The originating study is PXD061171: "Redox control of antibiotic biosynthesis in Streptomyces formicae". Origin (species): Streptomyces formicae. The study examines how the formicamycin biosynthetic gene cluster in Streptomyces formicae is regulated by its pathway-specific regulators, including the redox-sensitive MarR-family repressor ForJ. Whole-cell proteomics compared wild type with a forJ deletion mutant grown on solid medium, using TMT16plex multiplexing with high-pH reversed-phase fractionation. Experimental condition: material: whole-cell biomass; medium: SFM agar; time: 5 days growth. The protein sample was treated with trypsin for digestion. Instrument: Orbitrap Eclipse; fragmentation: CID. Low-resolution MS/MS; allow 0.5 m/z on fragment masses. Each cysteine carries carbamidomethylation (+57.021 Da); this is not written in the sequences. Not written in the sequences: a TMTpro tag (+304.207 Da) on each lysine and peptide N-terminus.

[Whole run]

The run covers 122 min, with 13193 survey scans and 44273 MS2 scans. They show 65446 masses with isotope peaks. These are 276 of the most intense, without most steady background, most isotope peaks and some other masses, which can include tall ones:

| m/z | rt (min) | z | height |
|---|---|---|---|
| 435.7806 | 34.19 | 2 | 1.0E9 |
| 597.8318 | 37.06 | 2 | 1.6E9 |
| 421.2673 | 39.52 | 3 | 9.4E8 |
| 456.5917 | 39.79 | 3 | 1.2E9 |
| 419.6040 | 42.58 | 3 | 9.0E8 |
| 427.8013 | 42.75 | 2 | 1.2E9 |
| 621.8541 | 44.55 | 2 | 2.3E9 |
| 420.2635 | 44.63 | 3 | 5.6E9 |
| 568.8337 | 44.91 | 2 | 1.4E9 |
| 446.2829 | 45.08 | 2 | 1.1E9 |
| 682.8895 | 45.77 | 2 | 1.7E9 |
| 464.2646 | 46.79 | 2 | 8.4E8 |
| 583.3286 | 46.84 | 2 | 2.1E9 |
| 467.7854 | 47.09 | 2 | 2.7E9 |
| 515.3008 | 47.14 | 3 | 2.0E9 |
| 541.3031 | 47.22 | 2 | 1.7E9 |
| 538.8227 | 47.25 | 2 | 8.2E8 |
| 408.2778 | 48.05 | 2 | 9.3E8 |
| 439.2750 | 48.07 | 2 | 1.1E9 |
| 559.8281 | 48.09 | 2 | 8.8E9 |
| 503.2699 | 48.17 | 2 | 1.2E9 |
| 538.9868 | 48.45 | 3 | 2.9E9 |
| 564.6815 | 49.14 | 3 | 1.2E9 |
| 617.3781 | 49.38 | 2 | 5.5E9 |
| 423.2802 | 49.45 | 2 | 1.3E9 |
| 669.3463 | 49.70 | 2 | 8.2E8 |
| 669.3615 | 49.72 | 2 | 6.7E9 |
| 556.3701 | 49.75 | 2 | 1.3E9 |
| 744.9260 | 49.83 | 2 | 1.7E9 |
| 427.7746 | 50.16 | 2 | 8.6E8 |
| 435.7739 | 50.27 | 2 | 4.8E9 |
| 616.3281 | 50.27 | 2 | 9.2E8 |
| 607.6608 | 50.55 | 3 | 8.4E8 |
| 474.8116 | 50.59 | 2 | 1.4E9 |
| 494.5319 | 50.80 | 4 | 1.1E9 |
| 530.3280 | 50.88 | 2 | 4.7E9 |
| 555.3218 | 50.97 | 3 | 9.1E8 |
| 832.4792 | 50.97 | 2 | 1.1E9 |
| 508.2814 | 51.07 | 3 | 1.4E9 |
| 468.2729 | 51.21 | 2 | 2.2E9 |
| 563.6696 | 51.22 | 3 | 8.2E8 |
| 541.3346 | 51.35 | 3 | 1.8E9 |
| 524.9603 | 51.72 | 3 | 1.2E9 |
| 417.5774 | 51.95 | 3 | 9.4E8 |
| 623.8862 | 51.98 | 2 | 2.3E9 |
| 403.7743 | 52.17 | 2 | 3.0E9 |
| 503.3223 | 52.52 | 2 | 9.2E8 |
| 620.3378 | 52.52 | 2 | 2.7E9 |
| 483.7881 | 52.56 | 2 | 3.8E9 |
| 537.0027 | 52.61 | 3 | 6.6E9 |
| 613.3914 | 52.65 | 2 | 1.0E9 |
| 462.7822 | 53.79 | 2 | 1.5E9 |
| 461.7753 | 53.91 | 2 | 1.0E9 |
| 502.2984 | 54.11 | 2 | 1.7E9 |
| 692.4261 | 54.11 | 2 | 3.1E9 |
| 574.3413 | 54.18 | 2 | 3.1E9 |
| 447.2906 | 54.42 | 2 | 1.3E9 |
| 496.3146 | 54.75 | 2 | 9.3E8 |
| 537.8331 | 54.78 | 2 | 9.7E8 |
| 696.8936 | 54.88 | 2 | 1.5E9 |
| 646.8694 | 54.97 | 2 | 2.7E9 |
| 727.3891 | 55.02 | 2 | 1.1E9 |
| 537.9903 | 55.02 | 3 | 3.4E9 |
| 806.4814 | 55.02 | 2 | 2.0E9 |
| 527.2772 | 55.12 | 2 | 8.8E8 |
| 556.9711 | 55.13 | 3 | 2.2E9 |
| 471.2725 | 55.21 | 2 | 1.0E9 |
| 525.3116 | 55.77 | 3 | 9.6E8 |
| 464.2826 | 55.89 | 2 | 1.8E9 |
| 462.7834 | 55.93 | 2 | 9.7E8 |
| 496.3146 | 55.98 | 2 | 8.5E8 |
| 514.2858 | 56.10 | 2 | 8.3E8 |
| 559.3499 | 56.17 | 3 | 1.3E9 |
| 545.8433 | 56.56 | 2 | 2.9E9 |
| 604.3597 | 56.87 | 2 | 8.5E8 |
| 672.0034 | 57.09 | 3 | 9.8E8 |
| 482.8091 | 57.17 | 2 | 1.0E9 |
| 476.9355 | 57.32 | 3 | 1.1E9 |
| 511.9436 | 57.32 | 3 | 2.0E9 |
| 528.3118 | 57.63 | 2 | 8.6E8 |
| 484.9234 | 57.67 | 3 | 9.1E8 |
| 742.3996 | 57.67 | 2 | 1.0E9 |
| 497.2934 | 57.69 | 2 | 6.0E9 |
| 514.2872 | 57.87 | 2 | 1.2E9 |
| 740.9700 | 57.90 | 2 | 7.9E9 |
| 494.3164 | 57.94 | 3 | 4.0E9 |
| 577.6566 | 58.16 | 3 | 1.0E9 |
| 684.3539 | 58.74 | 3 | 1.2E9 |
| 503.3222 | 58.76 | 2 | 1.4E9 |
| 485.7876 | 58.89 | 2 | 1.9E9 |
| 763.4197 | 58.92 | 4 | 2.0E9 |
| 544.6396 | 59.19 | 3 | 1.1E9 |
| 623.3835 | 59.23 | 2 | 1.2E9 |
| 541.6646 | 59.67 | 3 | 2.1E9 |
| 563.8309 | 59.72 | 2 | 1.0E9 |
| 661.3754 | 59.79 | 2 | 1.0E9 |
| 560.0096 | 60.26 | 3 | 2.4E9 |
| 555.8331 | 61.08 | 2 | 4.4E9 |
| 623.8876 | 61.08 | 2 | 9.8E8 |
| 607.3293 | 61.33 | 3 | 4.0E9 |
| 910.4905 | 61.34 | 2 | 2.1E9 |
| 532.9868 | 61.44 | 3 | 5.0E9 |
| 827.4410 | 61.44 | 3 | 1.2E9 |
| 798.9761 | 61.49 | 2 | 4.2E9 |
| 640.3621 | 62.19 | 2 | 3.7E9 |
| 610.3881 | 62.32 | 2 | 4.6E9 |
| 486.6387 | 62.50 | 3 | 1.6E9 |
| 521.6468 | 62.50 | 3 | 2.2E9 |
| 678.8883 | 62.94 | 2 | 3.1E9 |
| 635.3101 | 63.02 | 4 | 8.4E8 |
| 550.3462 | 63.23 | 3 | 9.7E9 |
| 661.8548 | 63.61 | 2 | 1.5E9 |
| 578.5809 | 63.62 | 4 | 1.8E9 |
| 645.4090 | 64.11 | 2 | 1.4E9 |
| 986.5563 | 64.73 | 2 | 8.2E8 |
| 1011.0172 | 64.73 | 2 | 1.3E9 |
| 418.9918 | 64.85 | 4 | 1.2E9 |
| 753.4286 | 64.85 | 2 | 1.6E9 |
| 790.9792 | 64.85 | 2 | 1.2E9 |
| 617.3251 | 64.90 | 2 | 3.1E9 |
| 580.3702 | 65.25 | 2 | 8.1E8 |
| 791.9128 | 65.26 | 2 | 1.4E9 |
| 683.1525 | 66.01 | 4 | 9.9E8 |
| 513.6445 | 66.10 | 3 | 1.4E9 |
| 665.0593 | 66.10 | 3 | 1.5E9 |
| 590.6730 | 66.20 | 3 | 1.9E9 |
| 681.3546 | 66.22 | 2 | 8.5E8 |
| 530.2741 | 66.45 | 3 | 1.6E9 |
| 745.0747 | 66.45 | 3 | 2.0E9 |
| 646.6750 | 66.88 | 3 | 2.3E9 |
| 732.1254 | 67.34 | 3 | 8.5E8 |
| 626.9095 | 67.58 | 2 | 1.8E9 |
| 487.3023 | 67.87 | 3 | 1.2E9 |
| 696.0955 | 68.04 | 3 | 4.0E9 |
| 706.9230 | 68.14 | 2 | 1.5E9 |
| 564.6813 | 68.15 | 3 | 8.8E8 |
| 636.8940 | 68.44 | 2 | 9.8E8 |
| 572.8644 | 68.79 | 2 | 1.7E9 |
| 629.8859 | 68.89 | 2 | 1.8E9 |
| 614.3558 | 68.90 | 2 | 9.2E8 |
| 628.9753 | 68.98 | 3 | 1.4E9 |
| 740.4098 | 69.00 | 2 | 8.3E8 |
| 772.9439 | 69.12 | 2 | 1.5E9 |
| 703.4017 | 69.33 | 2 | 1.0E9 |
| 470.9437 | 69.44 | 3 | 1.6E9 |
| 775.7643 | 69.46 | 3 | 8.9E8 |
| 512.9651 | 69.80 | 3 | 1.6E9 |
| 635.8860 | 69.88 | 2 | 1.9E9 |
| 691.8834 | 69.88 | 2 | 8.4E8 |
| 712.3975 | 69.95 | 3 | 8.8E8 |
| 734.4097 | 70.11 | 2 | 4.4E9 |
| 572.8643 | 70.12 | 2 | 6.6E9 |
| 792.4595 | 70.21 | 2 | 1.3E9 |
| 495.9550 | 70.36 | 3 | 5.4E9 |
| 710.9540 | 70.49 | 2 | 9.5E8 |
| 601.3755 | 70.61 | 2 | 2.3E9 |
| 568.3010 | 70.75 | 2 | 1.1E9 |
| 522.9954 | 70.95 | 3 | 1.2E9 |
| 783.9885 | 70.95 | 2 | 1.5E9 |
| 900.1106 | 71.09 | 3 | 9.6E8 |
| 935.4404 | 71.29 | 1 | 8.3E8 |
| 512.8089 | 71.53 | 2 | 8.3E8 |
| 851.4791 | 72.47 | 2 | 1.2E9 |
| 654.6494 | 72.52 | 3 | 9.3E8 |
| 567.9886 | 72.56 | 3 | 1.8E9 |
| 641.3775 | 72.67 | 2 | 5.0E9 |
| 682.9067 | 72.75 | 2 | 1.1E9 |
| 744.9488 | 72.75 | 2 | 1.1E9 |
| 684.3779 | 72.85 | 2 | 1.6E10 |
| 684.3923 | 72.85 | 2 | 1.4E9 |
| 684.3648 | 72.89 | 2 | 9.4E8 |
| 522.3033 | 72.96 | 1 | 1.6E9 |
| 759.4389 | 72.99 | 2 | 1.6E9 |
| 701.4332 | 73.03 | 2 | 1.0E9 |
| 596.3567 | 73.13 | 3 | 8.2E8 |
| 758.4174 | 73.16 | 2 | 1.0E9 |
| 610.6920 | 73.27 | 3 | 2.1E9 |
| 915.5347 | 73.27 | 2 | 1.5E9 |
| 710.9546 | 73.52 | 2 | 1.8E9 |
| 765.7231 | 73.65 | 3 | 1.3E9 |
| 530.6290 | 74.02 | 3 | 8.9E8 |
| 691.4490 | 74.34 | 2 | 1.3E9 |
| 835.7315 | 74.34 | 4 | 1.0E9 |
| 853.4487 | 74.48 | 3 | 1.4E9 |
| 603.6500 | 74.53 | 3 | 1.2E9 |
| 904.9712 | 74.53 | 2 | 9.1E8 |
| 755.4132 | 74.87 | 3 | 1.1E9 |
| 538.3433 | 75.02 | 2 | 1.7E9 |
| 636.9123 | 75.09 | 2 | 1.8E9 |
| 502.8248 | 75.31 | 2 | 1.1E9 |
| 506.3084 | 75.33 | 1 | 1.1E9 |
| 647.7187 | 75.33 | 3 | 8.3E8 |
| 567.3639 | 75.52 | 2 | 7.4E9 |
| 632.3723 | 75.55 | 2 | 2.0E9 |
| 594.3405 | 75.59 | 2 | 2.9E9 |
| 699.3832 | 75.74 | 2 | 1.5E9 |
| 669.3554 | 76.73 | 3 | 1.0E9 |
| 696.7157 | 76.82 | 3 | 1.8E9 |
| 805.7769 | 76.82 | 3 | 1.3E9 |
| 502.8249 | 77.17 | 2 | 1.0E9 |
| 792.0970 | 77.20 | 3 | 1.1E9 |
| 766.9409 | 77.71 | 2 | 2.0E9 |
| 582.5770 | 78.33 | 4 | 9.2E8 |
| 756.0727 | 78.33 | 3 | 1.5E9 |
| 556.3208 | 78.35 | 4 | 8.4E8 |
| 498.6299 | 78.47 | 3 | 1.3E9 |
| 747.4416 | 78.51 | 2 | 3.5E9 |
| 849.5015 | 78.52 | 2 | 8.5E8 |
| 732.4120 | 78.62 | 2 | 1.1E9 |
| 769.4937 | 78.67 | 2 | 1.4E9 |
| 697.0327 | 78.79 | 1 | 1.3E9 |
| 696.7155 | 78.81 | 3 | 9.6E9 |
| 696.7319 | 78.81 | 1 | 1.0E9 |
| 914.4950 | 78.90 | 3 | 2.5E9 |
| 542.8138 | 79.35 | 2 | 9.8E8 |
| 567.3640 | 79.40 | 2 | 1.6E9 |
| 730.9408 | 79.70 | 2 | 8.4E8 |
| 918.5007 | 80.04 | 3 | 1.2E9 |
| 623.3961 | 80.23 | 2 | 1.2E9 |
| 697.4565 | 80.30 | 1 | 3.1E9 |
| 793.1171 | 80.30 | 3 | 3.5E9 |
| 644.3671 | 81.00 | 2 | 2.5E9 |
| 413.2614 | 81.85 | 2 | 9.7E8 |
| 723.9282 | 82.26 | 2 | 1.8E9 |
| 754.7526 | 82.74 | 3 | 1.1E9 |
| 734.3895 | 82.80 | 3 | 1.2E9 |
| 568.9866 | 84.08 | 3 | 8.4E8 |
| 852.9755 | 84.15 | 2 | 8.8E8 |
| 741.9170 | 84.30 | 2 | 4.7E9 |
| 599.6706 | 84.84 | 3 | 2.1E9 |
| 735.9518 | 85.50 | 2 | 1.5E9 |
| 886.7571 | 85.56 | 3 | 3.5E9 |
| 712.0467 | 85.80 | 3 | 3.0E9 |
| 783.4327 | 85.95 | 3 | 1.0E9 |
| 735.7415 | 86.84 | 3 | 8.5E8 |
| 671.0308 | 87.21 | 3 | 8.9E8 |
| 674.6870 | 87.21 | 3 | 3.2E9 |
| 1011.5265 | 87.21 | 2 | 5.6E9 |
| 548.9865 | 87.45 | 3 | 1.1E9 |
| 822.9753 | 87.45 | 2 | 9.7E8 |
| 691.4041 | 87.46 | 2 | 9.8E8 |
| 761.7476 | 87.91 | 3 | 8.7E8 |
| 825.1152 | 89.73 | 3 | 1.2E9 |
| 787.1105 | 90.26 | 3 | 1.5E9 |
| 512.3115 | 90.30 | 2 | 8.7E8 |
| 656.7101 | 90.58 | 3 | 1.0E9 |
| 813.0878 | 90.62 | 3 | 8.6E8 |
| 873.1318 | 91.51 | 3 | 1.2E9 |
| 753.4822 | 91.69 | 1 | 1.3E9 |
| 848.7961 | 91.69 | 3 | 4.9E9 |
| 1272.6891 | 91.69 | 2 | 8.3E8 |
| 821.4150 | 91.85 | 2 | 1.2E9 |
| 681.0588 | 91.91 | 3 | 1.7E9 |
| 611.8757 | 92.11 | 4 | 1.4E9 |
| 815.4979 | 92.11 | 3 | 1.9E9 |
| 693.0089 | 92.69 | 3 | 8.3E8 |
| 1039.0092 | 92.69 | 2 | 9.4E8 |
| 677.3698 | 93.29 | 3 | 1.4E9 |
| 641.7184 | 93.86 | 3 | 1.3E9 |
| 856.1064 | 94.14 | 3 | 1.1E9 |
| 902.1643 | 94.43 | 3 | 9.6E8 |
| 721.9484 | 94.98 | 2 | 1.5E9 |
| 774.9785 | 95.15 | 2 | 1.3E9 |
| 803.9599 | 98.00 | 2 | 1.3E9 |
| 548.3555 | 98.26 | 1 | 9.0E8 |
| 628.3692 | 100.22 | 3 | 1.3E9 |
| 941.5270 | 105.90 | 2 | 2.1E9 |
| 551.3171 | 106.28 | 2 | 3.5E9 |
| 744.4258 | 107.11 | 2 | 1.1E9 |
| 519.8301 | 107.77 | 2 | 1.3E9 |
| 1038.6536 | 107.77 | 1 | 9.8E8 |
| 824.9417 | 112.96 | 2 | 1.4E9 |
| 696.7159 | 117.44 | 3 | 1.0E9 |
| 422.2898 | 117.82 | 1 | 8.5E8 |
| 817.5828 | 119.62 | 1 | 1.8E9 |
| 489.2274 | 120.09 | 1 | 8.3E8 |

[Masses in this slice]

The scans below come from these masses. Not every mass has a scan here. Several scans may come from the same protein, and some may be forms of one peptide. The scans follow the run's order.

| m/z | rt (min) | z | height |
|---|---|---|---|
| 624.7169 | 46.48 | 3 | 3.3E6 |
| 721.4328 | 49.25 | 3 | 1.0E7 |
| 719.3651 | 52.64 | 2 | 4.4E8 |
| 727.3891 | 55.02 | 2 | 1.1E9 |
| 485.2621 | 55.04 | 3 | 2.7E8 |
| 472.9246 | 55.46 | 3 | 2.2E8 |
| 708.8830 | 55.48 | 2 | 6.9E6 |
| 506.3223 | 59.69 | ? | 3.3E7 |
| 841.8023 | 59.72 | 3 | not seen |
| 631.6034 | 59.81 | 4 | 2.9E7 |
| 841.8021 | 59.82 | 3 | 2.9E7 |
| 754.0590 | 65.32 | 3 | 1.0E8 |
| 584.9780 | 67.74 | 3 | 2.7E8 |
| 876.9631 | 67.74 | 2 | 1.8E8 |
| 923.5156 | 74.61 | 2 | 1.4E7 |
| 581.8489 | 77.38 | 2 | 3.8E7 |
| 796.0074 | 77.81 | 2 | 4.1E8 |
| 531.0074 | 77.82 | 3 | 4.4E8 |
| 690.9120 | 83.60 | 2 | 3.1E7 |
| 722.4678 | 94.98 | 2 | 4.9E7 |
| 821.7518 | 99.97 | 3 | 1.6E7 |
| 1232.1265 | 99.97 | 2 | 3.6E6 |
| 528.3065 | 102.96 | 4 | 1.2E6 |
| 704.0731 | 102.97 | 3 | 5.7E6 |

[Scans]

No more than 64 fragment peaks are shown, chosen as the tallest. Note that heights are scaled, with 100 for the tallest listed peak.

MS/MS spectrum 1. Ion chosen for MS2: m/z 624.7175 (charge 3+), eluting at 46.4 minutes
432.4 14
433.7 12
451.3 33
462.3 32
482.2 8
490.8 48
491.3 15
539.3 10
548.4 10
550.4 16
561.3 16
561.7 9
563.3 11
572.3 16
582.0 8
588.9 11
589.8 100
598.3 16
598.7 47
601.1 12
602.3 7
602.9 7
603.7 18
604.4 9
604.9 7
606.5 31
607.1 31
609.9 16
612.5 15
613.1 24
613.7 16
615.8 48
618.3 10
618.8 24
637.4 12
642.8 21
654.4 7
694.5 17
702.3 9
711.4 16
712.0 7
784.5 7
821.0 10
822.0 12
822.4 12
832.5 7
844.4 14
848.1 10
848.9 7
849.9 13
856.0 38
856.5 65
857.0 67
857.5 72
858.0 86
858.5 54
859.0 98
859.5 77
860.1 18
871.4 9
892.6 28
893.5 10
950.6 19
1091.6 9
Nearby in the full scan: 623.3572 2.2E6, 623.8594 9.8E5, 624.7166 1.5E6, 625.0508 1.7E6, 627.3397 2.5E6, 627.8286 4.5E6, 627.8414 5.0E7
Fragment matches:
m/z 451.3: y1 +K
m/z 550.4: y2 +V
m/z 637.4: y3 +S
m/z 694.5: y4 +G
m/z 892.6: y6 +PT
m/z 490.8: b3²⁺ +KEN
m/z 539.3: b4²⁺ +P
m/z 589.8: b5²⁺ +T
m/z 618.3: b6²⁺ +G
m/z 711.4: b8²⁺ +SV
m/z 893.5: y6 13C
Top candidate: KENPTGSVK
Confidence: 99%

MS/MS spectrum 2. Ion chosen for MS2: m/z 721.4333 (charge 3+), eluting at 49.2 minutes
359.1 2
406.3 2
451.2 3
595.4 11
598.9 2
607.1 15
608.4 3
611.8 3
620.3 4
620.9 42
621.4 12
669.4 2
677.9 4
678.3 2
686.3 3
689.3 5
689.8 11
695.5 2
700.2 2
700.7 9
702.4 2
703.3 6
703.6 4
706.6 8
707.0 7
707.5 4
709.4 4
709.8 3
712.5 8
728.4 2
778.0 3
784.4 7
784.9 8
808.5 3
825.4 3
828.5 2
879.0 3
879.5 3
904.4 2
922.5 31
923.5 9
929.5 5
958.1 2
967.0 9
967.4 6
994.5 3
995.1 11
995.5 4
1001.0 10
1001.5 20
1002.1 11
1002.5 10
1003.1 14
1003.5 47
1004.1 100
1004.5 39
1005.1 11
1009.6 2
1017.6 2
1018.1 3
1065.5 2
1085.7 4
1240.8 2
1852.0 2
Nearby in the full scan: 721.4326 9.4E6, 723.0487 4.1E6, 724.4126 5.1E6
Fragment matches:
m/z 451.2: y1 +K
m/z 595.4: y3 +GS
m/z 825.4: y5 +TE
m/z 922.5: y6 +P
m/z 677.9: y7²⁺ +K
m/z 728.4: y8²⁺ +T
m/z 778.0: y9²⁺ +V
m/z 828.5: y10²⁺ +T
m/z 879.0: y11²⁺ +T
m/z 406.3: b1 +T
m/z 808.5: b5
m/z 1240.8: b6 +K
m/z 620.9: b6²⁺
m/z 784.4: b9²⁺ +PTE
m/z 689.3: b4-H2O
m/z 611.8: b6-H2O²⁺
m/z 923.5: y6 13C
Top candidate: TTTVTKPTEGSK
Confidence: 99%

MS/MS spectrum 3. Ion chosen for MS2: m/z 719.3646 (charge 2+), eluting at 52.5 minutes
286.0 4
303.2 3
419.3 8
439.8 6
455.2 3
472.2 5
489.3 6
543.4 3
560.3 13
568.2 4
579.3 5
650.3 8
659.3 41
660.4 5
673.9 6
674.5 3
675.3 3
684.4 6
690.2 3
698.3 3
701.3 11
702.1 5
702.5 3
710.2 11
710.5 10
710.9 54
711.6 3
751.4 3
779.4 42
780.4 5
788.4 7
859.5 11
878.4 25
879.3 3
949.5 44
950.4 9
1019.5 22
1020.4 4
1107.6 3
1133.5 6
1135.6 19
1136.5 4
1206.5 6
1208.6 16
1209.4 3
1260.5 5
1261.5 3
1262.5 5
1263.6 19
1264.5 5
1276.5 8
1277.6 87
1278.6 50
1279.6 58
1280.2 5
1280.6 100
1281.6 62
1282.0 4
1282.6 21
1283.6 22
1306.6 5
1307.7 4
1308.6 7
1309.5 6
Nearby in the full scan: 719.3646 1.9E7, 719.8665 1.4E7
Fragment matches:
m/z 303.2: y2 +QR
m/z 489.3: y3 +W
m/z 560.3: y4 +A
m/z 659.3: y5 +V
m/z 788.4: y6 +E
m/z 859.5: y7 +A
m/z 1019.5: y8 +C
m/z 419.3: b1 +N
m/z 579.3: b2 +C
m/z 650.3: b3 +A
m/z 779.4: b4 +E
m/z 878.4: b5 +V
m/z 949.5: b6 +A
m/z 1135.6: b7 +W
m/z 1263.6: b8 +Q
m/z 472.2: y3-NH3
m/z 751.4: a4
m/z 1107.6: a7
m/z 710.2: precursor-H2O²⁺
m/z 660.4: y5 13C
m/z 780.4: b4 13C
m/z 879.3: b5 13C
m/z 950.4: b6 13C
m/z 1020.4: y8 13C
m/z 1136.5: b7 13C
m/z 1264.5: b8 13C
Top candidate: NCAEVAWQR
Confidence: 99%

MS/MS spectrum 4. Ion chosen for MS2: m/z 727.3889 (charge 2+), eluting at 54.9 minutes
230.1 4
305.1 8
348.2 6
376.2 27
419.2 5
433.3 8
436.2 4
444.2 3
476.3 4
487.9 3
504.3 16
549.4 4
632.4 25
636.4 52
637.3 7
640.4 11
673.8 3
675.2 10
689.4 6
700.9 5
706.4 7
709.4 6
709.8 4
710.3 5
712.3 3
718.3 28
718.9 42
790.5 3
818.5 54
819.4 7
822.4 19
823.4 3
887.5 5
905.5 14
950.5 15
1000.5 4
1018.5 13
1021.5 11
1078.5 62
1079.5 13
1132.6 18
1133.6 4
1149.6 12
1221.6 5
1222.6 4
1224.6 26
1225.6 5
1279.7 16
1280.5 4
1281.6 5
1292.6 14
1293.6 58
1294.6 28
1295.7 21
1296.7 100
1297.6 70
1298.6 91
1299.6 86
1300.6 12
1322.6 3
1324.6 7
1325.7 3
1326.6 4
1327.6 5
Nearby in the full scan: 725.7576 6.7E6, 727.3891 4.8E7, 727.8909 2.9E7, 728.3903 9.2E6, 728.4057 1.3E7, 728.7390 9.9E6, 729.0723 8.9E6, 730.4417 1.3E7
Fragment matches:
m/z 436.2: y3 +NFR
m/z 549.4: y4 +L
m/z 636.4: y5 +S
m/z 822.4: y7 +GE
m/z 950.5: y8 +Q
m/z 1021.5: y9 +A
m/z 1078.5: y10 +G
m/z 376.2: b1 +A
m/z 433.3: b2 +G
m/z 504.3: b3 +A
m/z 632.4: b4 +Q
m/z 689.4: b5 +G
m/z 818.5: b6 +E
m/z 905.5: b7 +S
m/z 1018.5: b8 +L
m/z 1132.6: b9 +N
m/z 1279.7: b10 +F
m/z 305.1: y2-NH3
m/z 419.2: y3-NH3
m/z 887.5: b7-H2O
m/z 1000.5: b8-H2O
m/z 348.2: a1
m/z 476.3: a3
m/z 790.5: a6
m/z 718.3: precursor-H2O²⁺
m/z 637.3: y5 13C
m/z 819.4: b6 13C
m/z 823.4: y7 13C
m/z 1079.5: y10 13C
m/z 1133.6: b9 13C
m/z 1280.5: b10 13C
Top candidate: AGAQGESLNFR
Confidence: 99%

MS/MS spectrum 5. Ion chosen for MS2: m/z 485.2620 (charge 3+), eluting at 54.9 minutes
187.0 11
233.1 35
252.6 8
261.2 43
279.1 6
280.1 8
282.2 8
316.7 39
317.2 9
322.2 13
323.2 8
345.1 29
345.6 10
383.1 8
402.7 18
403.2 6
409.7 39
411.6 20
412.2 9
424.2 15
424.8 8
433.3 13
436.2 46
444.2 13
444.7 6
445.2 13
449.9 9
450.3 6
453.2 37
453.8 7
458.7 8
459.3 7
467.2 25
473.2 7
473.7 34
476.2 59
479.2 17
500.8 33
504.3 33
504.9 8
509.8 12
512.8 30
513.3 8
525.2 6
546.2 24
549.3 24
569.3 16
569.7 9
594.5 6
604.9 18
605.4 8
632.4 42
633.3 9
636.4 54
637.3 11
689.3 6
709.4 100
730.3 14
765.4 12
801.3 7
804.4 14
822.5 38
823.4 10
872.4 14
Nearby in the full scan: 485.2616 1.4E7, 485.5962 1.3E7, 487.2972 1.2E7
Same neutral mass as scan 4, in a different charge state and at about the same time. Recurring here: scan 4's b2, b3, b4, b5, y3, y4, y5 and y7.
Fragment matches:
m/z 322.2: y2 +FR
m/z 436.2: y3 +N
m/z 549.3: y4 +L
m/z 636.4: y5 +S
m/z 765.4: y6 +E
m/z 383.1: y6²⁺
m/z 822.5: y7 +G
m/z 411.6: y7²⁺
m/z 433.3: b2 +AG
m/z 504.3: b3 +A
m/z 632.4: b4 +Q
m/z 689.3: b5 +G
m/z 409.7: b6²⁺ +E
m/z 453.2: b7²⁺ +S
m/z 509.8: b8²⁺ +L
m/z 804.4: y7-H2O
m/z 500.8: b8-H2O²⁺
m/z 633.3: b4 13C
m/z 637.3: y5 13C
m/z 823.4: y7 13C
Top candidate: AGAQGESLNFR
Confidence: 99%

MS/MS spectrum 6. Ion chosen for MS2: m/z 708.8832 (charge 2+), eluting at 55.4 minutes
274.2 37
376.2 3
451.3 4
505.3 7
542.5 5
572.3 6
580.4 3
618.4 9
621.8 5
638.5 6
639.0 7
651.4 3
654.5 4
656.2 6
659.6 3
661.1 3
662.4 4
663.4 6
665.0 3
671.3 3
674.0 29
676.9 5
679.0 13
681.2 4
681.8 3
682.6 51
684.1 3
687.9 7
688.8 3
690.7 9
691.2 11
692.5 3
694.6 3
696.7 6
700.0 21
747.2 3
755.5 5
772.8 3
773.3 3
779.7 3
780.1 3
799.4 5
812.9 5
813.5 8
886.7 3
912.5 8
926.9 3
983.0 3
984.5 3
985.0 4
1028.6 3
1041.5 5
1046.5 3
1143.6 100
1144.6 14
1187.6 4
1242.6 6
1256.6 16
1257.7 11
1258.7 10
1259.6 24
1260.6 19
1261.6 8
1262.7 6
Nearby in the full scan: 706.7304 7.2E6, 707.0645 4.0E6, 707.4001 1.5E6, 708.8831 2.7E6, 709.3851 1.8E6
Fragment matches:
m/z 274.2: y2 +VR
m/z 662.4: y5 +CLD
m/z 799.4: y6 +H
m/z 912.5: y7 +L
m/z 1041.5: y8 +E
m/z 376.2: b1 +A
m/z 505.3: b2 +E
m/z 618.4: b3 +L
m/z 755.5: b4 +H
m/z 1028.6: b6 +CL
m/z 1143.6: b7 +D
m/z 1242.6: b8 +V
m/z 700.0: precursor-H2O²⁺
m/z 1144.6: b7 13C
Top candidate: AELHCLDVR
Confidence: 99%

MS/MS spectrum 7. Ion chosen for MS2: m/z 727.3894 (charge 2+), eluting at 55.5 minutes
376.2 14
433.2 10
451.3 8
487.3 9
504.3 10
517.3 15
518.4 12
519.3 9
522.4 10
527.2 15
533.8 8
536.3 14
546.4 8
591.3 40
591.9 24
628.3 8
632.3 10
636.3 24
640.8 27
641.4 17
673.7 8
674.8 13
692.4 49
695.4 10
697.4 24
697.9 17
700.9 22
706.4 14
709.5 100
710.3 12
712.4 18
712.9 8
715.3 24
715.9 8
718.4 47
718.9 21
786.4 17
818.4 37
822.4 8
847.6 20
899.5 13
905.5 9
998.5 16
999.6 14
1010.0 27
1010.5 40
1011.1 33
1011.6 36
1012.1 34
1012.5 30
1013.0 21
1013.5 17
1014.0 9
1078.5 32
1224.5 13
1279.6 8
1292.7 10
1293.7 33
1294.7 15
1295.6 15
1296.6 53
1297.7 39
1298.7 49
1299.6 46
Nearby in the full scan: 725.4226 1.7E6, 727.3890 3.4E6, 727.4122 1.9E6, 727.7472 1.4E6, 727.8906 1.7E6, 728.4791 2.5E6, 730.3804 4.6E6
The same neutral mass as scan 5, at another charge. Shared peaks include scan 5's b2, b3, b4, y5 and y7.
Fragment matches:
m/z 636.3: y5
m/z 822.4: y7 +GE
m/z 1078.5: y10 +GAQ
m/z 376.2: b1 +A
m/z 433.2: b2 +G
m/z 504.3: b3 +A
m/z 632.3: b4 +Q
m/z 818.4: b6 +GE
m/z 905.5: b7 +S
m/z 1279.6: b10 +LNF
m/z 718.4: precursor-H2O²⁺
Top candidate: AGAQGESLNFR
Confidence: 90%

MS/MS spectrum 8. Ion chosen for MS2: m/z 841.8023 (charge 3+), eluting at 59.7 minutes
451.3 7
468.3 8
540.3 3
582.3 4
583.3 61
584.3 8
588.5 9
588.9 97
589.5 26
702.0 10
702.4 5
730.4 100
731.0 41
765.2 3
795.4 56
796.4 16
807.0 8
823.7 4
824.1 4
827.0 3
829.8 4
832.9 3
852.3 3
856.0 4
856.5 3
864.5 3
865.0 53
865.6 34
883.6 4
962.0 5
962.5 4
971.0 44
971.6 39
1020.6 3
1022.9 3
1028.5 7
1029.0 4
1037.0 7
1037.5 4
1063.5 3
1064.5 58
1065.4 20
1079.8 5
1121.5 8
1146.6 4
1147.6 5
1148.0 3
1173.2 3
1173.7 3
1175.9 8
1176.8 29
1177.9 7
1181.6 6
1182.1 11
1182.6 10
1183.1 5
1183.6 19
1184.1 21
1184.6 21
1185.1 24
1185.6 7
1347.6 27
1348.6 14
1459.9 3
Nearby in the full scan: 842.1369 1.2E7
Fragment matches:
m/z 451.3: y1 +K
m/z 883.6: y2 +K
m/z 1079.8: y4 +PV
m/z 540.3: y4²⁺
m/z 1176.8: y5 +P
m/z 588.9: y5²⁺
m/z 702.0: y7²⁺ +PE
m/z 1459.9: y8 +G
m/z 730.4: y8²⁺
m/z 865.0: y11²⁺ +GPD
m/z 971.0: y13²⁺ +PD
m/z 468.3: b1 +Y
m/z 583.3: b2 +D
m/z 795.4: b4 +PD
m/z 852.3: b5 +G
m/z 1064.5: b7 +PD
m/z 1121.5: b8 +G
m/z 1347.6: b10 +PE
m/z 1037.0: b14²⁺
m/z 856.0: y11-H2O²⁺
m/z 962.0: y13-H2O²⁺
m/z 584.3: b2 13C
m/z 796.4: b4 13C
m/z 1065.4: b7 13C
m/z 1177.9: y5 13C
m/z 1348.6: b10 13C
Top candidate: YDPDGPDGPEPPVKK
Confidence: 99%

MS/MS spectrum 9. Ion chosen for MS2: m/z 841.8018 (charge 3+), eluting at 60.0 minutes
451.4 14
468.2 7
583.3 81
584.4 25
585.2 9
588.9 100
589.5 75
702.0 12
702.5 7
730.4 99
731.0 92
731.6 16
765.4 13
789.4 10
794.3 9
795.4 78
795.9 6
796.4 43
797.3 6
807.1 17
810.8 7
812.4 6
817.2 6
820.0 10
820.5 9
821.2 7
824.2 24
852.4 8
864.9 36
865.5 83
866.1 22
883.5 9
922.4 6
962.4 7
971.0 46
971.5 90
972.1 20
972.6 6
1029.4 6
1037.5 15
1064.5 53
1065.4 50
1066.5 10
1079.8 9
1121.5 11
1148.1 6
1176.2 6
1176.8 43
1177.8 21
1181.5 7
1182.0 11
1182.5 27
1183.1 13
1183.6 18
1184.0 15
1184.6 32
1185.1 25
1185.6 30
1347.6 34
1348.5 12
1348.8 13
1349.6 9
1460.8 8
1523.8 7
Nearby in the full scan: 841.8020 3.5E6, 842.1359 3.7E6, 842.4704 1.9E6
Same precursor as scan 8 and at about the same time. The peaks in common include scan 8's y1, y2, y4, y5, y5²⁺, y7²⁺, y8²⁺ and y11²⁺.
Fragment matches:
m/z 451.4: y1 +K
m/z 883.5: y2 +K
m/z 1079.8: y4 +PV
m/z 1176.8: y5 +P
m/z 588.9: y5²⁺
m/z 702.0: y7²⁺ +PE
m/z 730.4: y8²⁺ +G
m/z 865.5: y11²⁺ +GPD
m/z 971.5: y13²⁺ +PD
m/z 468.2: b1 +Y
m/z 583.3: b2 +D
m/z 795.4: b4 +PD
m/z 852.4: b5 +G
m/z 1064.5: b7 +PD
m/z 1121.5: b8 +G
m/z 1347.6: b10 +PE
m/z 1037.5: b14²⁺
m/z 1523.8: b12-H2O
m/z 584.4: b2 13C
m/z 1177.8: y5 13C
m/z 1348.5: b10 13C
Top candidate: YDPDGPDGPEPPVKK
Confidence: 99%

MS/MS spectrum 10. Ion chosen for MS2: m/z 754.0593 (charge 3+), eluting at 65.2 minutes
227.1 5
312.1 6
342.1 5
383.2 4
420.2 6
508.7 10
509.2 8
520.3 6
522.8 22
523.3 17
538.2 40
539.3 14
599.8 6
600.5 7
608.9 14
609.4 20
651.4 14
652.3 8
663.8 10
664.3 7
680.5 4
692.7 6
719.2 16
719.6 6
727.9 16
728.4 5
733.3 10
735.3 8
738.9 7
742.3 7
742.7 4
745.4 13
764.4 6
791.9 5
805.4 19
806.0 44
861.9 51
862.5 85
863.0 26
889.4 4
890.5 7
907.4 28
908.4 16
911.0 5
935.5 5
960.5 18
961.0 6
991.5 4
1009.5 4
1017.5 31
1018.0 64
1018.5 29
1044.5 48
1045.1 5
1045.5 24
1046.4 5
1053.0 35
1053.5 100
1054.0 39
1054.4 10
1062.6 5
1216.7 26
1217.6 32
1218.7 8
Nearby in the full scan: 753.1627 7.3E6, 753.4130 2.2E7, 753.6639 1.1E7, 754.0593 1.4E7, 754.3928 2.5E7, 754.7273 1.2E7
Fragment matches:
m/z 227.1: y2 +AH
m/z 342.1: y3 +D
m/z 538.2: y5 +PV
m/z 651.4: y6 +L
m/z 764.4: y7 +I
m/z 1062.6: y10 +QGL
m/z 1216.7: y12 +PG
m/z 608.9: y12²⁺
m/z 420.2: b1 +D
m/z 907.4: b6
m/z 1044.5: b7 +H
m/z 663.8: b10²⁺ +PGQ
m/z 805.4: b13²⁺ +GLI
m/z 861.9: b14²⁺ +L
m/z 960.5: b16²⁺ +PV
m/z 1018.0: b17²⁺ +D
m/z 1053.5: b18²⁺ +A
m/z 520.3: y5-H2O
m/z 889.4: b6-H2O
m/z 890.5: b6-NH3
m/z 522.8: b7²⁺ or y10-H2O²⁺
m/z 539.3: y5 13C
m/z 652.3: y6 13C
m/z 908.4: b6 13C
Top candidate: DNNTSAHPGQGLILPVDAH
Confidence: 99%

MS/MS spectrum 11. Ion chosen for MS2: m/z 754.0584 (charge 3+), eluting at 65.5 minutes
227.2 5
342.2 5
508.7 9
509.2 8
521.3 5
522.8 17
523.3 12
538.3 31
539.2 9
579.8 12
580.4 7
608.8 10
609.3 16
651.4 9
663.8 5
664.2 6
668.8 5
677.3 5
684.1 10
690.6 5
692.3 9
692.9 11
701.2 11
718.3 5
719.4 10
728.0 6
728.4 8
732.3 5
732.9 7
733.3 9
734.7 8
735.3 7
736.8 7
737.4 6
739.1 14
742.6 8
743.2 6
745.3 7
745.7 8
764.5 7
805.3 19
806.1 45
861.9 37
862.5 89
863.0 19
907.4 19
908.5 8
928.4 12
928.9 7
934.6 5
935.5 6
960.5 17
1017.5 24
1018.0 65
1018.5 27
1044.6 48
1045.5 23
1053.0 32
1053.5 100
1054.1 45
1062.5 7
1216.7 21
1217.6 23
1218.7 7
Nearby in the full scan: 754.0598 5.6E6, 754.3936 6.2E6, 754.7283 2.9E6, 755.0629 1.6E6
Same precursor as scan 10 and at about the same time. Shared peaks include scan 10's y2, y3, y5, y6, y7, y10, y12 and y12²⁺.
Fragment matches:
m/z 227.2: y2 +AH
m/z 342.2: y3 +D
m/z 538.3: y5 +PV
m/z 651.4: y6 +L
m/z 764.5: y7 +I
m/z 934.6: y9 +GL
m/z 1062.5: y10 +Q
m/z 1216.7: y12 +PG
m/z 609.3: y12²⁺
m/z 677.3: y13²⁺ +H
m/z 907.4: b6
m/z 1044.6: b7 +H
m/z 663.8: b10²⁺ +PGQ
m/z 692.3: b11²⁺ +G
m/z 805.3: b13²⁺ +LI
m/z 862.5: b14²⁺ +L
m/z 960.5: b16²⁺ +PV
m/z 1018.0: b17²⁺ +D
m/z 1053.5: b18²⁺ +A
m/z 732.3: b4-NH3
m/z 522.8: b7²⁺ or y10-H2O²⁺
m/z 539.2: y5 13C
m/z 908.5: b6 13C
m/z 1045.5: b7 13C
Top candidate: DNNTSAHPGQGLILPVDAH
Confidence: 99%

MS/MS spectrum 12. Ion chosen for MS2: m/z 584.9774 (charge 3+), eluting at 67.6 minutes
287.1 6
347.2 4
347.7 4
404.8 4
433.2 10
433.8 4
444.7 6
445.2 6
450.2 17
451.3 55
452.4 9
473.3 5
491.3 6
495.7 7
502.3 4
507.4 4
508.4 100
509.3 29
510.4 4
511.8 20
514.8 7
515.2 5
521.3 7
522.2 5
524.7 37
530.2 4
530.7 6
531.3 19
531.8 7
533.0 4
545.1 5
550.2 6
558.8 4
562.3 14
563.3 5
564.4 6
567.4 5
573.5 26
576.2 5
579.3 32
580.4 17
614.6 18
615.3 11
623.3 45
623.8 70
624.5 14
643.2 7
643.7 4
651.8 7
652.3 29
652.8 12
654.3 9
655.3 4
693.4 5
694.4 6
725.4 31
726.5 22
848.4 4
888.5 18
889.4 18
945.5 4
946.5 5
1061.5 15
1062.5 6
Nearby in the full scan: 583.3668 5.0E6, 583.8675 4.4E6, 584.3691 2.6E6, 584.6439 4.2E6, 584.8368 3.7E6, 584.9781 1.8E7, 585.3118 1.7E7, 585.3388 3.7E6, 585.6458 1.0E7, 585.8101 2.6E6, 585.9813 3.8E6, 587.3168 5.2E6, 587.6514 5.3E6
Fragment matches:
m/z 451.3: y1 +K
m/z 508.4: y2 +G
m/z 579.3: y3 +A
m/z 694.4: y4 +D
m/z 347.7: y4²⁺
m/z 404.8: y5²⁺ +N
m/z 514.8: y7²⁺ +YG
m/z 654.3: b2 +WY
m/z 725.4: b3 +A
m/z 888.5: b4 +Y
m/z 945.5: b5 +G
m/z 473.3: b5²⁺
m/z 623.3: b8²⁺ +NDA
m/z 651.8: b9²⁺ +G
m/z 562.3: y3-NH3
m/z 848.4: y6-NH3
m/z 521.3: b6-H2O²⁺
m/z 433.2: y6²⁺ or y1-H2O
m/z 452.4: y1 13C
m/z 509.3: y2 13C
m/z 563.3: y3-NH3 13C
m/z 655.3: b2 13C
Top candidate: WYAYGNDAGK
Confidence: 99%

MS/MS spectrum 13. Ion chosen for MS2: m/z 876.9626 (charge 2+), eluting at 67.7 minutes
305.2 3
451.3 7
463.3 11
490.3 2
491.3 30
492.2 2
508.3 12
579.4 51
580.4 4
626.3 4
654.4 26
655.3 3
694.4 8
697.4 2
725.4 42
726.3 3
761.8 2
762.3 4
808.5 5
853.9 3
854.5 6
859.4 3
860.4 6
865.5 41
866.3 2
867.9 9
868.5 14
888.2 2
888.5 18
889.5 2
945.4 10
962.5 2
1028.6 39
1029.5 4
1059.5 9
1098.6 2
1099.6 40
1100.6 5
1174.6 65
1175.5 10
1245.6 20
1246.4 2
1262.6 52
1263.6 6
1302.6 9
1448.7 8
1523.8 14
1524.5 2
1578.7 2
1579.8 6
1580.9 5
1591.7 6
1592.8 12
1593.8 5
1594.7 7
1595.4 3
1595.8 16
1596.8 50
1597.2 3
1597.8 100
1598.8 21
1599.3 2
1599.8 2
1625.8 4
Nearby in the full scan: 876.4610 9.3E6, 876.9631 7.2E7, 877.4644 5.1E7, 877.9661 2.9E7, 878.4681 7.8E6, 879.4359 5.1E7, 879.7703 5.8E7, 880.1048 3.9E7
Same neutral mass as scan 12, in a different charge state and at about the same time. Recurring here: that scan's b2, b3, b4, b5, y1, y2, y3 and y4.
Fragment matches:
m/z 451.3: y1 +K
m/z 508.3: y2 +G
m/z 579.4: y3 +A
m/z 694.4: y4 +D
m/z 808.5: y5 +N
m/z 865.5: y6 +G
m/z 1028.6: y7 +Y
m/z 1099.6: y8 +A
m/z 1262.6: y9 +Y
m/z 491.3: b1 +W
m/z 654.4: b2 +Y
m/z 725.4: b3 +A
m/z 888.5: b4 +Y
m/z 945.4: b5 +G
m/z 1059.5: b6 +N
m/z 1174.6: b7 +D
m/z 1245.6: b8 +A
m/z 1302.6: b9 +G
m/z 490.3: y2-H2O
m/z 463.3: a1
m/z 626.3: a2
m/z 697.4: a3
m/z 860.4: a4
m/z 867.9: precursor-H2O²⁺
m/z 492.2: b1 13C
m/z 580.4: y3 13C
m/z 655.3: b2 13C
m/z 726.3: b3 13C
m/z 866.3: y6 13C
m/z 889.5: b4 13C
m/z 1029.5: y7 13C
m/z 1100.6: y8 13C
m/z 1175.5: b7 13C
m/z 1246.4: b8 13C
m/z 1263.6: y9 13C
Top candidate: WYAYGNDAGK
Confidence: 99%

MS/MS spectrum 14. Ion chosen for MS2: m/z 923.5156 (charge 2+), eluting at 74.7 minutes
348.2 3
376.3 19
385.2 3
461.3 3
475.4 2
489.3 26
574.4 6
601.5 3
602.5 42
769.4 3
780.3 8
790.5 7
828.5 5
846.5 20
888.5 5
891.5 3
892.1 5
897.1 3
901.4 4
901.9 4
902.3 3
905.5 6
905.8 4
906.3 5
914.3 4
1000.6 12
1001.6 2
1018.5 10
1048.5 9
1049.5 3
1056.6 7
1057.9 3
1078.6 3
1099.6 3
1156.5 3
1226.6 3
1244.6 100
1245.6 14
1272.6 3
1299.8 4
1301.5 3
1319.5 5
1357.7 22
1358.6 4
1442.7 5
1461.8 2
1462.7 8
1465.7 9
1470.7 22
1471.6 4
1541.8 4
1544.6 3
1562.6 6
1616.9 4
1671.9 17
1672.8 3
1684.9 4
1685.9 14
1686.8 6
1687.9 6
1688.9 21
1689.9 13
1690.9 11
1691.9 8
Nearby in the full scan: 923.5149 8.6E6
Fragment matches:
m/z 846.5: y8
m/z 1018.5: y10 +GD
m/z 1244.6: y12 +PE
m/z 1357.7: y13 +L
m/z 1470.7: y14 +L
m/z 376.3: b1 +A
m/z 489.3: b2 +L
m/z 602.5: b3 +L
m/z 1000.6: b7
m/z 1099.6: b8 +V
m/z 1299.8: b10 +TV
m/z 1671.9: b14
m/z 1226.6: y12-H2O
m/z 348.2: a1
m/z 461.3: a2
m/z 1245.6: y12 13C
m/z 1358.6: y13 13C
m/z 1471.6: y14 13C
m/z 1672.8: b14 13C
Top candidate: ALLPEGDVTVSVADR
Confidence: 99%

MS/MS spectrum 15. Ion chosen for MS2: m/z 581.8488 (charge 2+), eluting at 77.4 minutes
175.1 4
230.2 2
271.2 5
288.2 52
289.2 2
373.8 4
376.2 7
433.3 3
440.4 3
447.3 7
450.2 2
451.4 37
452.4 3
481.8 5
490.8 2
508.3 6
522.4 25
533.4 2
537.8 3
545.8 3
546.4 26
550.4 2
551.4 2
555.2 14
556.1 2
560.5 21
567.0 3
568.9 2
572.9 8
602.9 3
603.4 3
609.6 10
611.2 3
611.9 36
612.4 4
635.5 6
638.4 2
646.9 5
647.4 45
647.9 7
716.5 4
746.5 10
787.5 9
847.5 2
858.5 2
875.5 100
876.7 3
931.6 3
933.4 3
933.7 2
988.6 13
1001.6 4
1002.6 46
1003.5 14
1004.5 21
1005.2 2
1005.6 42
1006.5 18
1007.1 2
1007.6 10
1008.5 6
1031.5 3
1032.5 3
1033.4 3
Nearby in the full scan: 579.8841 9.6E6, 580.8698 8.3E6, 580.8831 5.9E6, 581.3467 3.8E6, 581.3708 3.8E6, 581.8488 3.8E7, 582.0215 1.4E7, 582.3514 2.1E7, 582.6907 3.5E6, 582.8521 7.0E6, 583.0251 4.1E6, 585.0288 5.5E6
Fragment matches:
m/z 175.1: y1 +R
m/z 288.2: y2 +L
m/z 603.4: y4 +WE
m/z 716.5: y5 +I
m/z 787.5: y6 +A
m/z 376.2: b1 +A
m/z 447.3: b2 +A
m/z 560.5: b3 +I
m/z 746.5: b4 +W
m/z 875.5: b5 +E
m/z 988.6: b6 +L
m/z 271.2: y2-NH3
m/z 847.5: a5
m/z 572.9: precursor-H2O²⁺
m/z 876.7: b5 13C
Top candidate: AAIWELR
Confidence: 98%

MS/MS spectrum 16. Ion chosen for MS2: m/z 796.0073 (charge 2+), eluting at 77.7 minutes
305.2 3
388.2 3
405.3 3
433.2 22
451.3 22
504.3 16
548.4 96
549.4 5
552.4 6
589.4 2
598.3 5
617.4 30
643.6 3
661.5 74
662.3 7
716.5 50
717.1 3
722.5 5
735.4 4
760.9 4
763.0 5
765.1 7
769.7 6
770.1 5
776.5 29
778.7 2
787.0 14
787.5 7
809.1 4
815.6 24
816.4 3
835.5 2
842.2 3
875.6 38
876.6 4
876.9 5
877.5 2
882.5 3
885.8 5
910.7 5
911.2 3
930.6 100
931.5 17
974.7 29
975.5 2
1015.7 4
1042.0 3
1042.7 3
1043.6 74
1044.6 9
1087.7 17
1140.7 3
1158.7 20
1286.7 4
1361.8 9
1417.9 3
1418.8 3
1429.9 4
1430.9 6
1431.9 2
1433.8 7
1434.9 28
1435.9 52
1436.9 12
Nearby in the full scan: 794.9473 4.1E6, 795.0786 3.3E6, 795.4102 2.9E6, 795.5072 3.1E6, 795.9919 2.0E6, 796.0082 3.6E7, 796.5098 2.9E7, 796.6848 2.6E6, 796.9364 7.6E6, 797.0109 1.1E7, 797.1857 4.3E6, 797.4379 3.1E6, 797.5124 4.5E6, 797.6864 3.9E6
Fragment matches:
m/z 451.3: y1 +K
m/z 548.4: y2 +P
m/z 661.5: y3 +L
m/z 776.5: y4 +D
m/z 875.6: y5 +V
m/z 974.7: y6 +V
m/z 1087.7: y7 +L
m/z 1158.7: y8 +A
m/z 433.2: b1 +Q
m/z 504.3: b2 +A
m/z 617.4: b3 +L
m/z 716.5: b4 +V
m/z 815.6: b5 +V
m/z 930.6: b6 +D
m/z 1043.6: b7 +L
m/z 405.3: a1
m/z 589.4: a3
m/z 1015.7: a7
m/z 787.0: precursor-H2O²⁺
m/z 549.4: y2 13C
m/z 662.3: y3 13C
m/z 816.4: b5 13C
m/z 876.6: y5 13C
m/z 931.5: b6 13C
m/z 975.5: y6 13C
m/z 1044.6: b7 13C
Top candidate: QALVVDLPK
Confidence: 99%

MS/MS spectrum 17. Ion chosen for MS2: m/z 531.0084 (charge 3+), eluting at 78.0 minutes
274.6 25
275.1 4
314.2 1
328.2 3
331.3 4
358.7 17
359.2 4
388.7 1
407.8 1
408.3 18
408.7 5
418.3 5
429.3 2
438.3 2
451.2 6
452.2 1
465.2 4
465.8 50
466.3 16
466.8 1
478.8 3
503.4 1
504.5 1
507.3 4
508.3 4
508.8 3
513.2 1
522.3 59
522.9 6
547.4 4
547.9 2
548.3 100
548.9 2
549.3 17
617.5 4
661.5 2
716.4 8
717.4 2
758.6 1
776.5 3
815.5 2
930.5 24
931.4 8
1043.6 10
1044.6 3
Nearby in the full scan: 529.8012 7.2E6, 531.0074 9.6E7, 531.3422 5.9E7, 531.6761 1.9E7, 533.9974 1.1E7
The same neutral mass as scan 16, at another charge and at about the same time. Shared peaks include scan 16's b4, b5, b6, b7, y1, y2, y3 and y4.
Fragment matches:
m/z 451.2: y1 +K
m/z 548.3: y2 +P
m/z 274.6: y2²⁺
m/z 661.5: y3 +L
m/z 331.3: y3²⁺
m/z 776.5: y4 +D
m/z 617.5: b3 +QAL
m/z 716.4: b4 +V
m/z 358.7: b4²⁺
m/z 815.5: b5 +V
m/z 408.3: b5²⁺
m/z 930.5: b6 +D
m/z 465.8: b6²⁺
m/z 1043.6: b7 +L
m/z 522.3: b7²⁺
m/z 478.8: y6-H2O²⁺
m/z 452.2: y1 13C
m/z 717.4: b4 13C
m/z 931.4: b6 13C
m/z 1044.6: b7 13C
Top candidate: QALVVDLPK
Confidence: 99%

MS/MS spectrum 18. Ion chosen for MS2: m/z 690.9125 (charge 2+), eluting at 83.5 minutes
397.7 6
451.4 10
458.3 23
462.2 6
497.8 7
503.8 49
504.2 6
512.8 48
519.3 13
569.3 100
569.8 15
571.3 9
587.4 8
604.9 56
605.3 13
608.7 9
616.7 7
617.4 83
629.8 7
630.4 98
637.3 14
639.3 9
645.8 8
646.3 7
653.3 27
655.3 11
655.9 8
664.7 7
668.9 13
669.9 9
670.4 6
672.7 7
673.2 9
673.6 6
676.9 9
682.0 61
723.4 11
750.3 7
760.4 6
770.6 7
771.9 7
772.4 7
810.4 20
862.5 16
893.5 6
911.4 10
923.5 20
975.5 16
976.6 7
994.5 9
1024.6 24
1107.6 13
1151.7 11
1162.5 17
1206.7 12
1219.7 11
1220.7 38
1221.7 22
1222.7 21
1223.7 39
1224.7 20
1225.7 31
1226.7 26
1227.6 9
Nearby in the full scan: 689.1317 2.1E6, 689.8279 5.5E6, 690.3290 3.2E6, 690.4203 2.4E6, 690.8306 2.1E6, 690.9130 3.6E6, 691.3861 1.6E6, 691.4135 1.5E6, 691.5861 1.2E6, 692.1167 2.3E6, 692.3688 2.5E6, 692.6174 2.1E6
Fragment matches:
m/z 458.3: y4
m/z 587.4: y5 +E
m/z 975.5: y9
m/z 723.4: b4
m/z 923.5: b6 +AE
m/z 994.5: b7 +A
m/z 1107.6: b8 +L
m/z 1206.7: b9 +V
m/z 682.0: precursor-H2O²⁺
Top candidate: TGFIAEALVR
Confidence: 99%

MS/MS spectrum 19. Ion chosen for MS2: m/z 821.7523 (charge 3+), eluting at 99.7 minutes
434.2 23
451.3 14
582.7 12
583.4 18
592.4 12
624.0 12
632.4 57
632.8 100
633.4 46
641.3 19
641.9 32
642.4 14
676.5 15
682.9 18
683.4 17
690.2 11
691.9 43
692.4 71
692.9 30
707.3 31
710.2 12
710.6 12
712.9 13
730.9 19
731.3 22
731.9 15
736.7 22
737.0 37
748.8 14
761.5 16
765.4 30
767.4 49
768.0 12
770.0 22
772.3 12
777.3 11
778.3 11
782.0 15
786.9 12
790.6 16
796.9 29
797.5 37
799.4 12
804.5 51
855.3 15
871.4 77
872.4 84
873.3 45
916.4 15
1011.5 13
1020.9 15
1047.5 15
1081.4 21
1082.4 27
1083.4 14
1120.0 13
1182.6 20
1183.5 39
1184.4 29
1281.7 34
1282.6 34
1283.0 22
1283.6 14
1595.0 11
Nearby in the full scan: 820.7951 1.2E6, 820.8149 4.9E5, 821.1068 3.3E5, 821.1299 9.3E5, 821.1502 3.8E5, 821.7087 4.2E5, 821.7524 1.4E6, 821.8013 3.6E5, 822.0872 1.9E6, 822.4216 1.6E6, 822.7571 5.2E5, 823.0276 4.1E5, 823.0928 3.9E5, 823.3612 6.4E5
Fragment matches:
m/z 871.4: y7
m/z 1081.4: y9 +PI
m/z 434.2: b1 +E
m/z 641.3: b9²⁺
m/z 691.9: b10²⁺ +T
m/z 796.9: b12²⁺ +PI
m/z 632.4: b9-H2O²⁺
m/z 682.9: b10-H2O²⁺ or y12-H2O²⁺
m/z 1182.6: y10 or b8
m/z 1281.7: y11 or b9
Top candidate: EPPLENPTVTPIPGDLCYF
Confidence: 50%

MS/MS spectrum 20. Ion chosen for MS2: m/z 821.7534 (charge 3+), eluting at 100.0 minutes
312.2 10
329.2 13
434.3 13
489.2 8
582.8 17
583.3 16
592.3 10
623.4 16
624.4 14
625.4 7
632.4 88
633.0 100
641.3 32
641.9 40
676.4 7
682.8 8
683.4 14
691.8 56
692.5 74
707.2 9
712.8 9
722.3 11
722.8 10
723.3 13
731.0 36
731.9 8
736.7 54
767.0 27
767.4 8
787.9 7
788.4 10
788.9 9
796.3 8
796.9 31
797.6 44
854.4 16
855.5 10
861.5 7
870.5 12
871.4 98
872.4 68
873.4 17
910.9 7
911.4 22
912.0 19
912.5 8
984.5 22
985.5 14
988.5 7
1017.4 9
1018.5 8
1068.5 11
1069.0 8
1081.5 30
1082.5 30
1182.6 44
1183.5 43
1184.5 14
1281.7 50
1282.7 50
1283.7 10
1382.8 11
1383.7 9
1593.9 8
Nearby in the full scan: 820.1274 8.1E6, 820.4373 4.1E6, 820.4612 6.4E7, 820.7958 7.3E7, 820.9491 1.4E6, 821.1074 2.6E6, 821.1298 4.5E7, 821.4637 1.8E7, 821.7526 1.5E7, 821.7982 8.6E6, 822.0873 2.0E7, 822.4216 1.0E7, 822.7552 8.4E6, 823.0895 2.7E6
Fragment matches:
m/z 329.2: y2 +YF
m/z 489.2: y3 +C
m/z 871.4: y7
m/z 1081.5: y9 +PI
m/z 1182.6: y10 +T
m/z 1593.9: y14
m/z 434.3: b1 +E
m/z 870.5: b5
m/z 641.3: b9²⁺
m/z 1382.8: b10 +T
m/z 691.8: b10²⁺
m/z 796.9: b12²⁺ +PI
m/z 1068.5: b17²⁺
m/z 632.4: b9-H2O²⁺
m/z 787.9: b12-H2O²⁺
m/z 682.8: b10-H2O²⁺ or y12-H2O²⁺
m/z 984.5: b6 or y8
m/z 1281.7: b9 or y11
m/z 872.4: y7 13C
m/z 1383.7: b10 13C
Top candidate: EPPLENPTVTPIPGDLCYF
Confidence: 99%

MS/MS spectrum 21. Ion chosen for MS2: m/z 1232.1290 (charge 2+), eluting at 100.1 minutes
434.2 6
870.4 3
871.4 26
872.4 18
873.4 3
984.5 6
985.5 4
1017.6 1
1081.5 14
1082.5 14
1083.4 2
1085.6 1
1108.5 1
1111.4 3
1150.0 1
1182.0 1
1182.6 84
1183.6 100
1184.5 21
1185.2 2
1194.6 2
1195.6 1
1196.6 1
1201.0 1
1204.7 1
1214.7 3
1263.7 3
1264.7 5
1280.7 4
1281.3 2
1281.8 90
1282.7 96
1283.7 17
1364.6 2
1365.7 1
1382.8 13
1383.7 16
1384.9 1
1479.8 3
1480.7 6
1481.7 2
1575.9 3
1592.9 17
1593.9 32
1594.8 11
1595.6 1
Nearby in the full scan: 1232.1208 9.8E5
Same neutral mass as scan 20, at another charge and at about the same time. The peaks in common include that scan's b1, b5, y7, y10 and y14.
Fragment matches:
m/z 871.4: y7
m/z 1182.6: y10 +TPI
m/z 1593.9: y14
m/z 434.2: b1 +E
m/z 870.4: b5
m/z 1592.9: b12
m/z 1264.7: b9-NH3
m/z 1081.5: y9 or b7
m/z 1281.8: b9 or y11
m/z 1382.8: b10 or y12
m/z 872.4: y7 13C
m/z 1594.8: y14 13C
Top candidate: EPPLENPTVTPIPGDLCYF
Confidence: 99%

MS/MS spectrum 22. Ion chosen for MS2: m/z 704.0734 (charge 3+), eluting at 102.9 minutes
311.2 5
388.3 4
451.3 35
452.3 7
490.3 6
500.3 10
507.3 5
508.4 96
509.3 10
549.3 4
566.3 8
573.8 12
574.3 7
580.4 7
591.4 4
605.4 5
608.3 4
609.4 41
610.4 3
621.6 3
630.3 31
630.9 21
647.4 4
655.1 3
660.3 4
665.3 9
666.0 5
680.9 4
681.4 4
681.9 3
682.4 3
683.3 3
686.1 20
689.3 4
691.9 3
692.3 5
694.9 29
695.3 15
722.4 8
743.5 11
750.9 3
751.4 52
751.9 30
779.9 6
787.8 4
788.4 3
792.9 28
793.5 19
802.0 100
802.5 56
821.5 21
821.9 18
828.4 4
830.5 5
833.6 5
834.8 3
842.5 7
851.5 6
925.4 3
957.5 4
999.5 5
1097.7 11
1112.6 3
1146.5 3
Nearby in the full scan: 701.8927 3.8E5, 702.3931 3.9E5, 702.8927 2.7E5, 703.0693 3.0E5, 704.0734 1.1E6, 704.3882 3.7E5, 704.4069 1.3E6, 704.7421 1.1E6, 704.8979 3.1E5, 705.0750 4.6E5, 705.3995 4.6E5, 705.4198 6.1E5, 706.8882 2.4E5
Fragment matches:
m/z 451.3: y1 +K
m/z 508.4: y2 +G
m/z 609.4: y3 +T
m/z 722.4: y4 +L
m/z 851.5: y5 +E
m/z 999.5: b6
m/z 500.3: b6²⁺
m/z 1146.5: b7 +F
m/z 573.8: b7²⁺
m/z 630.3: b8²⁺ +L
m/z 694.9: b9²⁺ +E
m/z 751.4: b10²⁺ +L
m/z 802.0: b11²⁺ +T
m/z 830.5: b12²⁺ +G
m/z 591.4: y3-H2O
m/z 833.6: y5-H2O
m/z 686.1: b9-H2O²⁺
m/z 792.9: b11-H2O²⁺
m/z 821.5: b12-H2O²⁺
m/z 452.3: y1 13C
m/z 509.3: y2 13C
m/z 610.4: y3 13C
Top candidate: HTLEDVFLELTGK
Confidence: 99%

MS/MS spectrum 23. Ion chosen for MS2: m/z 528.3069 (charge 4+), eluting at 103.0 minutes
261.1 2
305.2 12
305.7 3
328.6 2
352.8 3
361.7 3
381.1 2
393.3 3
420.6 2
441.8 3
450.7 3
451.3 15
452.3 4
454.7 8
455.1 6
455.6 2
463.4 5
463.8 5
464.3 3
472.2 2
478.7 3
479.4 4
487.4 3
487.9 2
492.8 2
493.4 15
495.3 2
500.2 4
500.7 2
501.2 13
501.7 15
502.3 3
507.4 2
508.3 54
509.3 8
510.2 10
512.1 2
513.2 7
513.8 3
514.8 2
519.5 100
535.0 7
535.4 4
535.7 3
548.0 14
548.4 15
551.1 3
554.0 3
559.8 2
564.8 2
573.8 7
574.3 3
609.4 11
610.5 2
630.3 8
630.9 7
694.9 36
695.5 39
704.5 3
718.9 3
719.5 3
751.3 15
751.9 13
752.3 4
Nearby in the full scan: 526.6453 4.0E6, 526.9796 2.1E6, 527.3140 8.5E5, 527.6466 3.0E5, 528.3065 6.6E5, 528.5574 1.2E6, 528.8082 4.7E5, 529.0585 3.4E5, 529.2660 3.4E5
The same neutral mass as scan 22, at another charge and at about the same time. Recurring here: scan 22's b8²⁺, b9²⁺, b10²⁺, y1, y2 and y3.
Fragment matches:
m/z 451.3: y1 +K
m/z 508.3: y2 +G
m/z 609.4: y3 +T
m/z 305.2: y3²⁺
m/z 630.3: b8²⁺
m/z 694.9: b9²⁺ +E
m/z 751.3: b10²⁺ +L
m/z 704.5: y4-H2O
m/z 452.3: y1 13C
m/z 509.3: y2 13C
m/z 610.5: y3 13C
Top candidate: HTLEDVFLELTGK
Confidence: 99%

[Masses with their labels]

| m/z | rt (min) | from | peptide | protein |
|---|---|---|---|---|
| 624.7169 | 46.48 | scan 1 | KENPTGSVK | Putative secreted protease (A0A291Q939) |
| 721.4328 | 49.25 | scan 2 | TTTVTKPTEGSK | Putative secreted protease (A0A291Q939) |
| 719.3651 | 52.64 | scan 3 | NCAEVAWQR | Ricin B lectin domain-containing protein (A0A291QJV3) |
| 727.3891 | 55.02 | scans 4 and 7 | AGAQGESLNFR | DUF3830 domain-containing protein (A0A291Q8F8) |
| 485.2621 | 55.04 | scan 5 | AGAQGESLNFR | DUF3830 domain-containing protein (A0A291Q8F8) |
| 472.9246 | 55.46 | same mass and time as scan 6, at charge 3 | AELHCLDVR | Ricin B lectin domain-containing protein (A0A291QJV3) |
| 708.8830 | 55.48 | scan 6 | AELHCLDVR | Ricin B lectin domain-containing protein (A0A291QJV3) |
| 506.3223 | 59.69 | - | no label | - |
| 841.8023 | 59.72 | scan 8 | YDPDGPDGPEPPVKK | Putative secreted protease (A0A291Q939) |
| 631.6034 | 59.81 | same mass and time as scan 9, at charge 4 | YDPDGPDGPEPPVKK | Putative secreted protease (A0A291Q939) |
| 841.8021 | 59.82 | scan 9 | YDPDGPDGPEPPVKK | Putative secreted protease (A0A291Q939) |
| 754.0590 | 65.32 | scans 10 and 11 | DNNTSAHPGQGLILPVDAH | Putative secreted protease (A0A291Q939) |
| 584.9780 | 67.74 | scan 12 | WYAYGNDAGK | Putative secreted protease (A0A291Q939) |
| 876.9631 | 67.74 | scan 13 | WYAYGNDAGK | Putative secreted protease (A0A291Q939) |
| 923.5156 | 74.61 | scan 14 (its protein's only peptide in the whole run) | ALLPEGDVTVSVADR | dapF (rests on one peptide) |
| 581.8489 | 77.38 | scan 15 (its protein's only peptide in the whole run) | AAIWELR | Putative integral membrane protein (A0A291QB64) (rests on one peptide) |
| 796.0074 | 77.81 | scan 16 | QALVVDLPK | Putative secreted protease (A0A291Q939) |
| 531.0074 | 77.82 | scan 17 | QALVVDLPK | Putative secreted protease (A0A291Q939) |
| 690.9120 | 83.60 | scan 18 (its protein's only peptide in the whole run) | TGFIAEALVR | Gamma-glutamyltranspeptidase (A0A291QJ89) (rests on one peptide) |
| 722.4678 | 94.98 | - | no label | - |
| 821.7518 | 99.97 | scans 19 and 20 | EPPLENPTVTPIPGDLCYF | DUF3830 domain-containing protein (A0A291Q8F8) |
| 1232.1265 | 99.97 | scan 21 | EPPLENPTVTPIPGDLCYF | DUF3830 domain-containing protein (A0A291Q8F8) |
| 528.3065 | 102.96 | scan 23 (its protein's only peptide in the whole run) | HTLEDVFLELTGK | ABC-type xenobiotic transporter (A0A291Q5Q5) (rests on one peptide) |
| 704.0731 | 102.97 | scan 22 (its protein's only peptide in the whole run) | HTLEDVFLELTGK | ABC-type xenobiotic transporter (A0A291Q5Q5) (rests on one peptide) |

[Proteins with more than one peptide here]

- Scans 1, 2, 8, 9, 10, 11, 12, 13, 16 and 17: 6 peptides of Putative secreted protease (KY5_3060c, A0A291Q939). These scans cover residues 128-142, 321-330, 452-460, 464-475, 687-705 and 766-774 of its 803 residues.
- Scans 3 and 6: 2 peptides of Ricin B lectin domain-containing protein (KY5_6830, A0A291QJV3). These scans cover residues 77-85 and 141-149 of its 156 residues.
- Scans 4, 5, 7, 20 and 21: 2 peptides of DUF3830 domain-containing protein (KY5_2971c, A0A291Q8F8). These scans cover residues 64-82 and 154-164 of its 166 residues. Scan 19 may belong here too.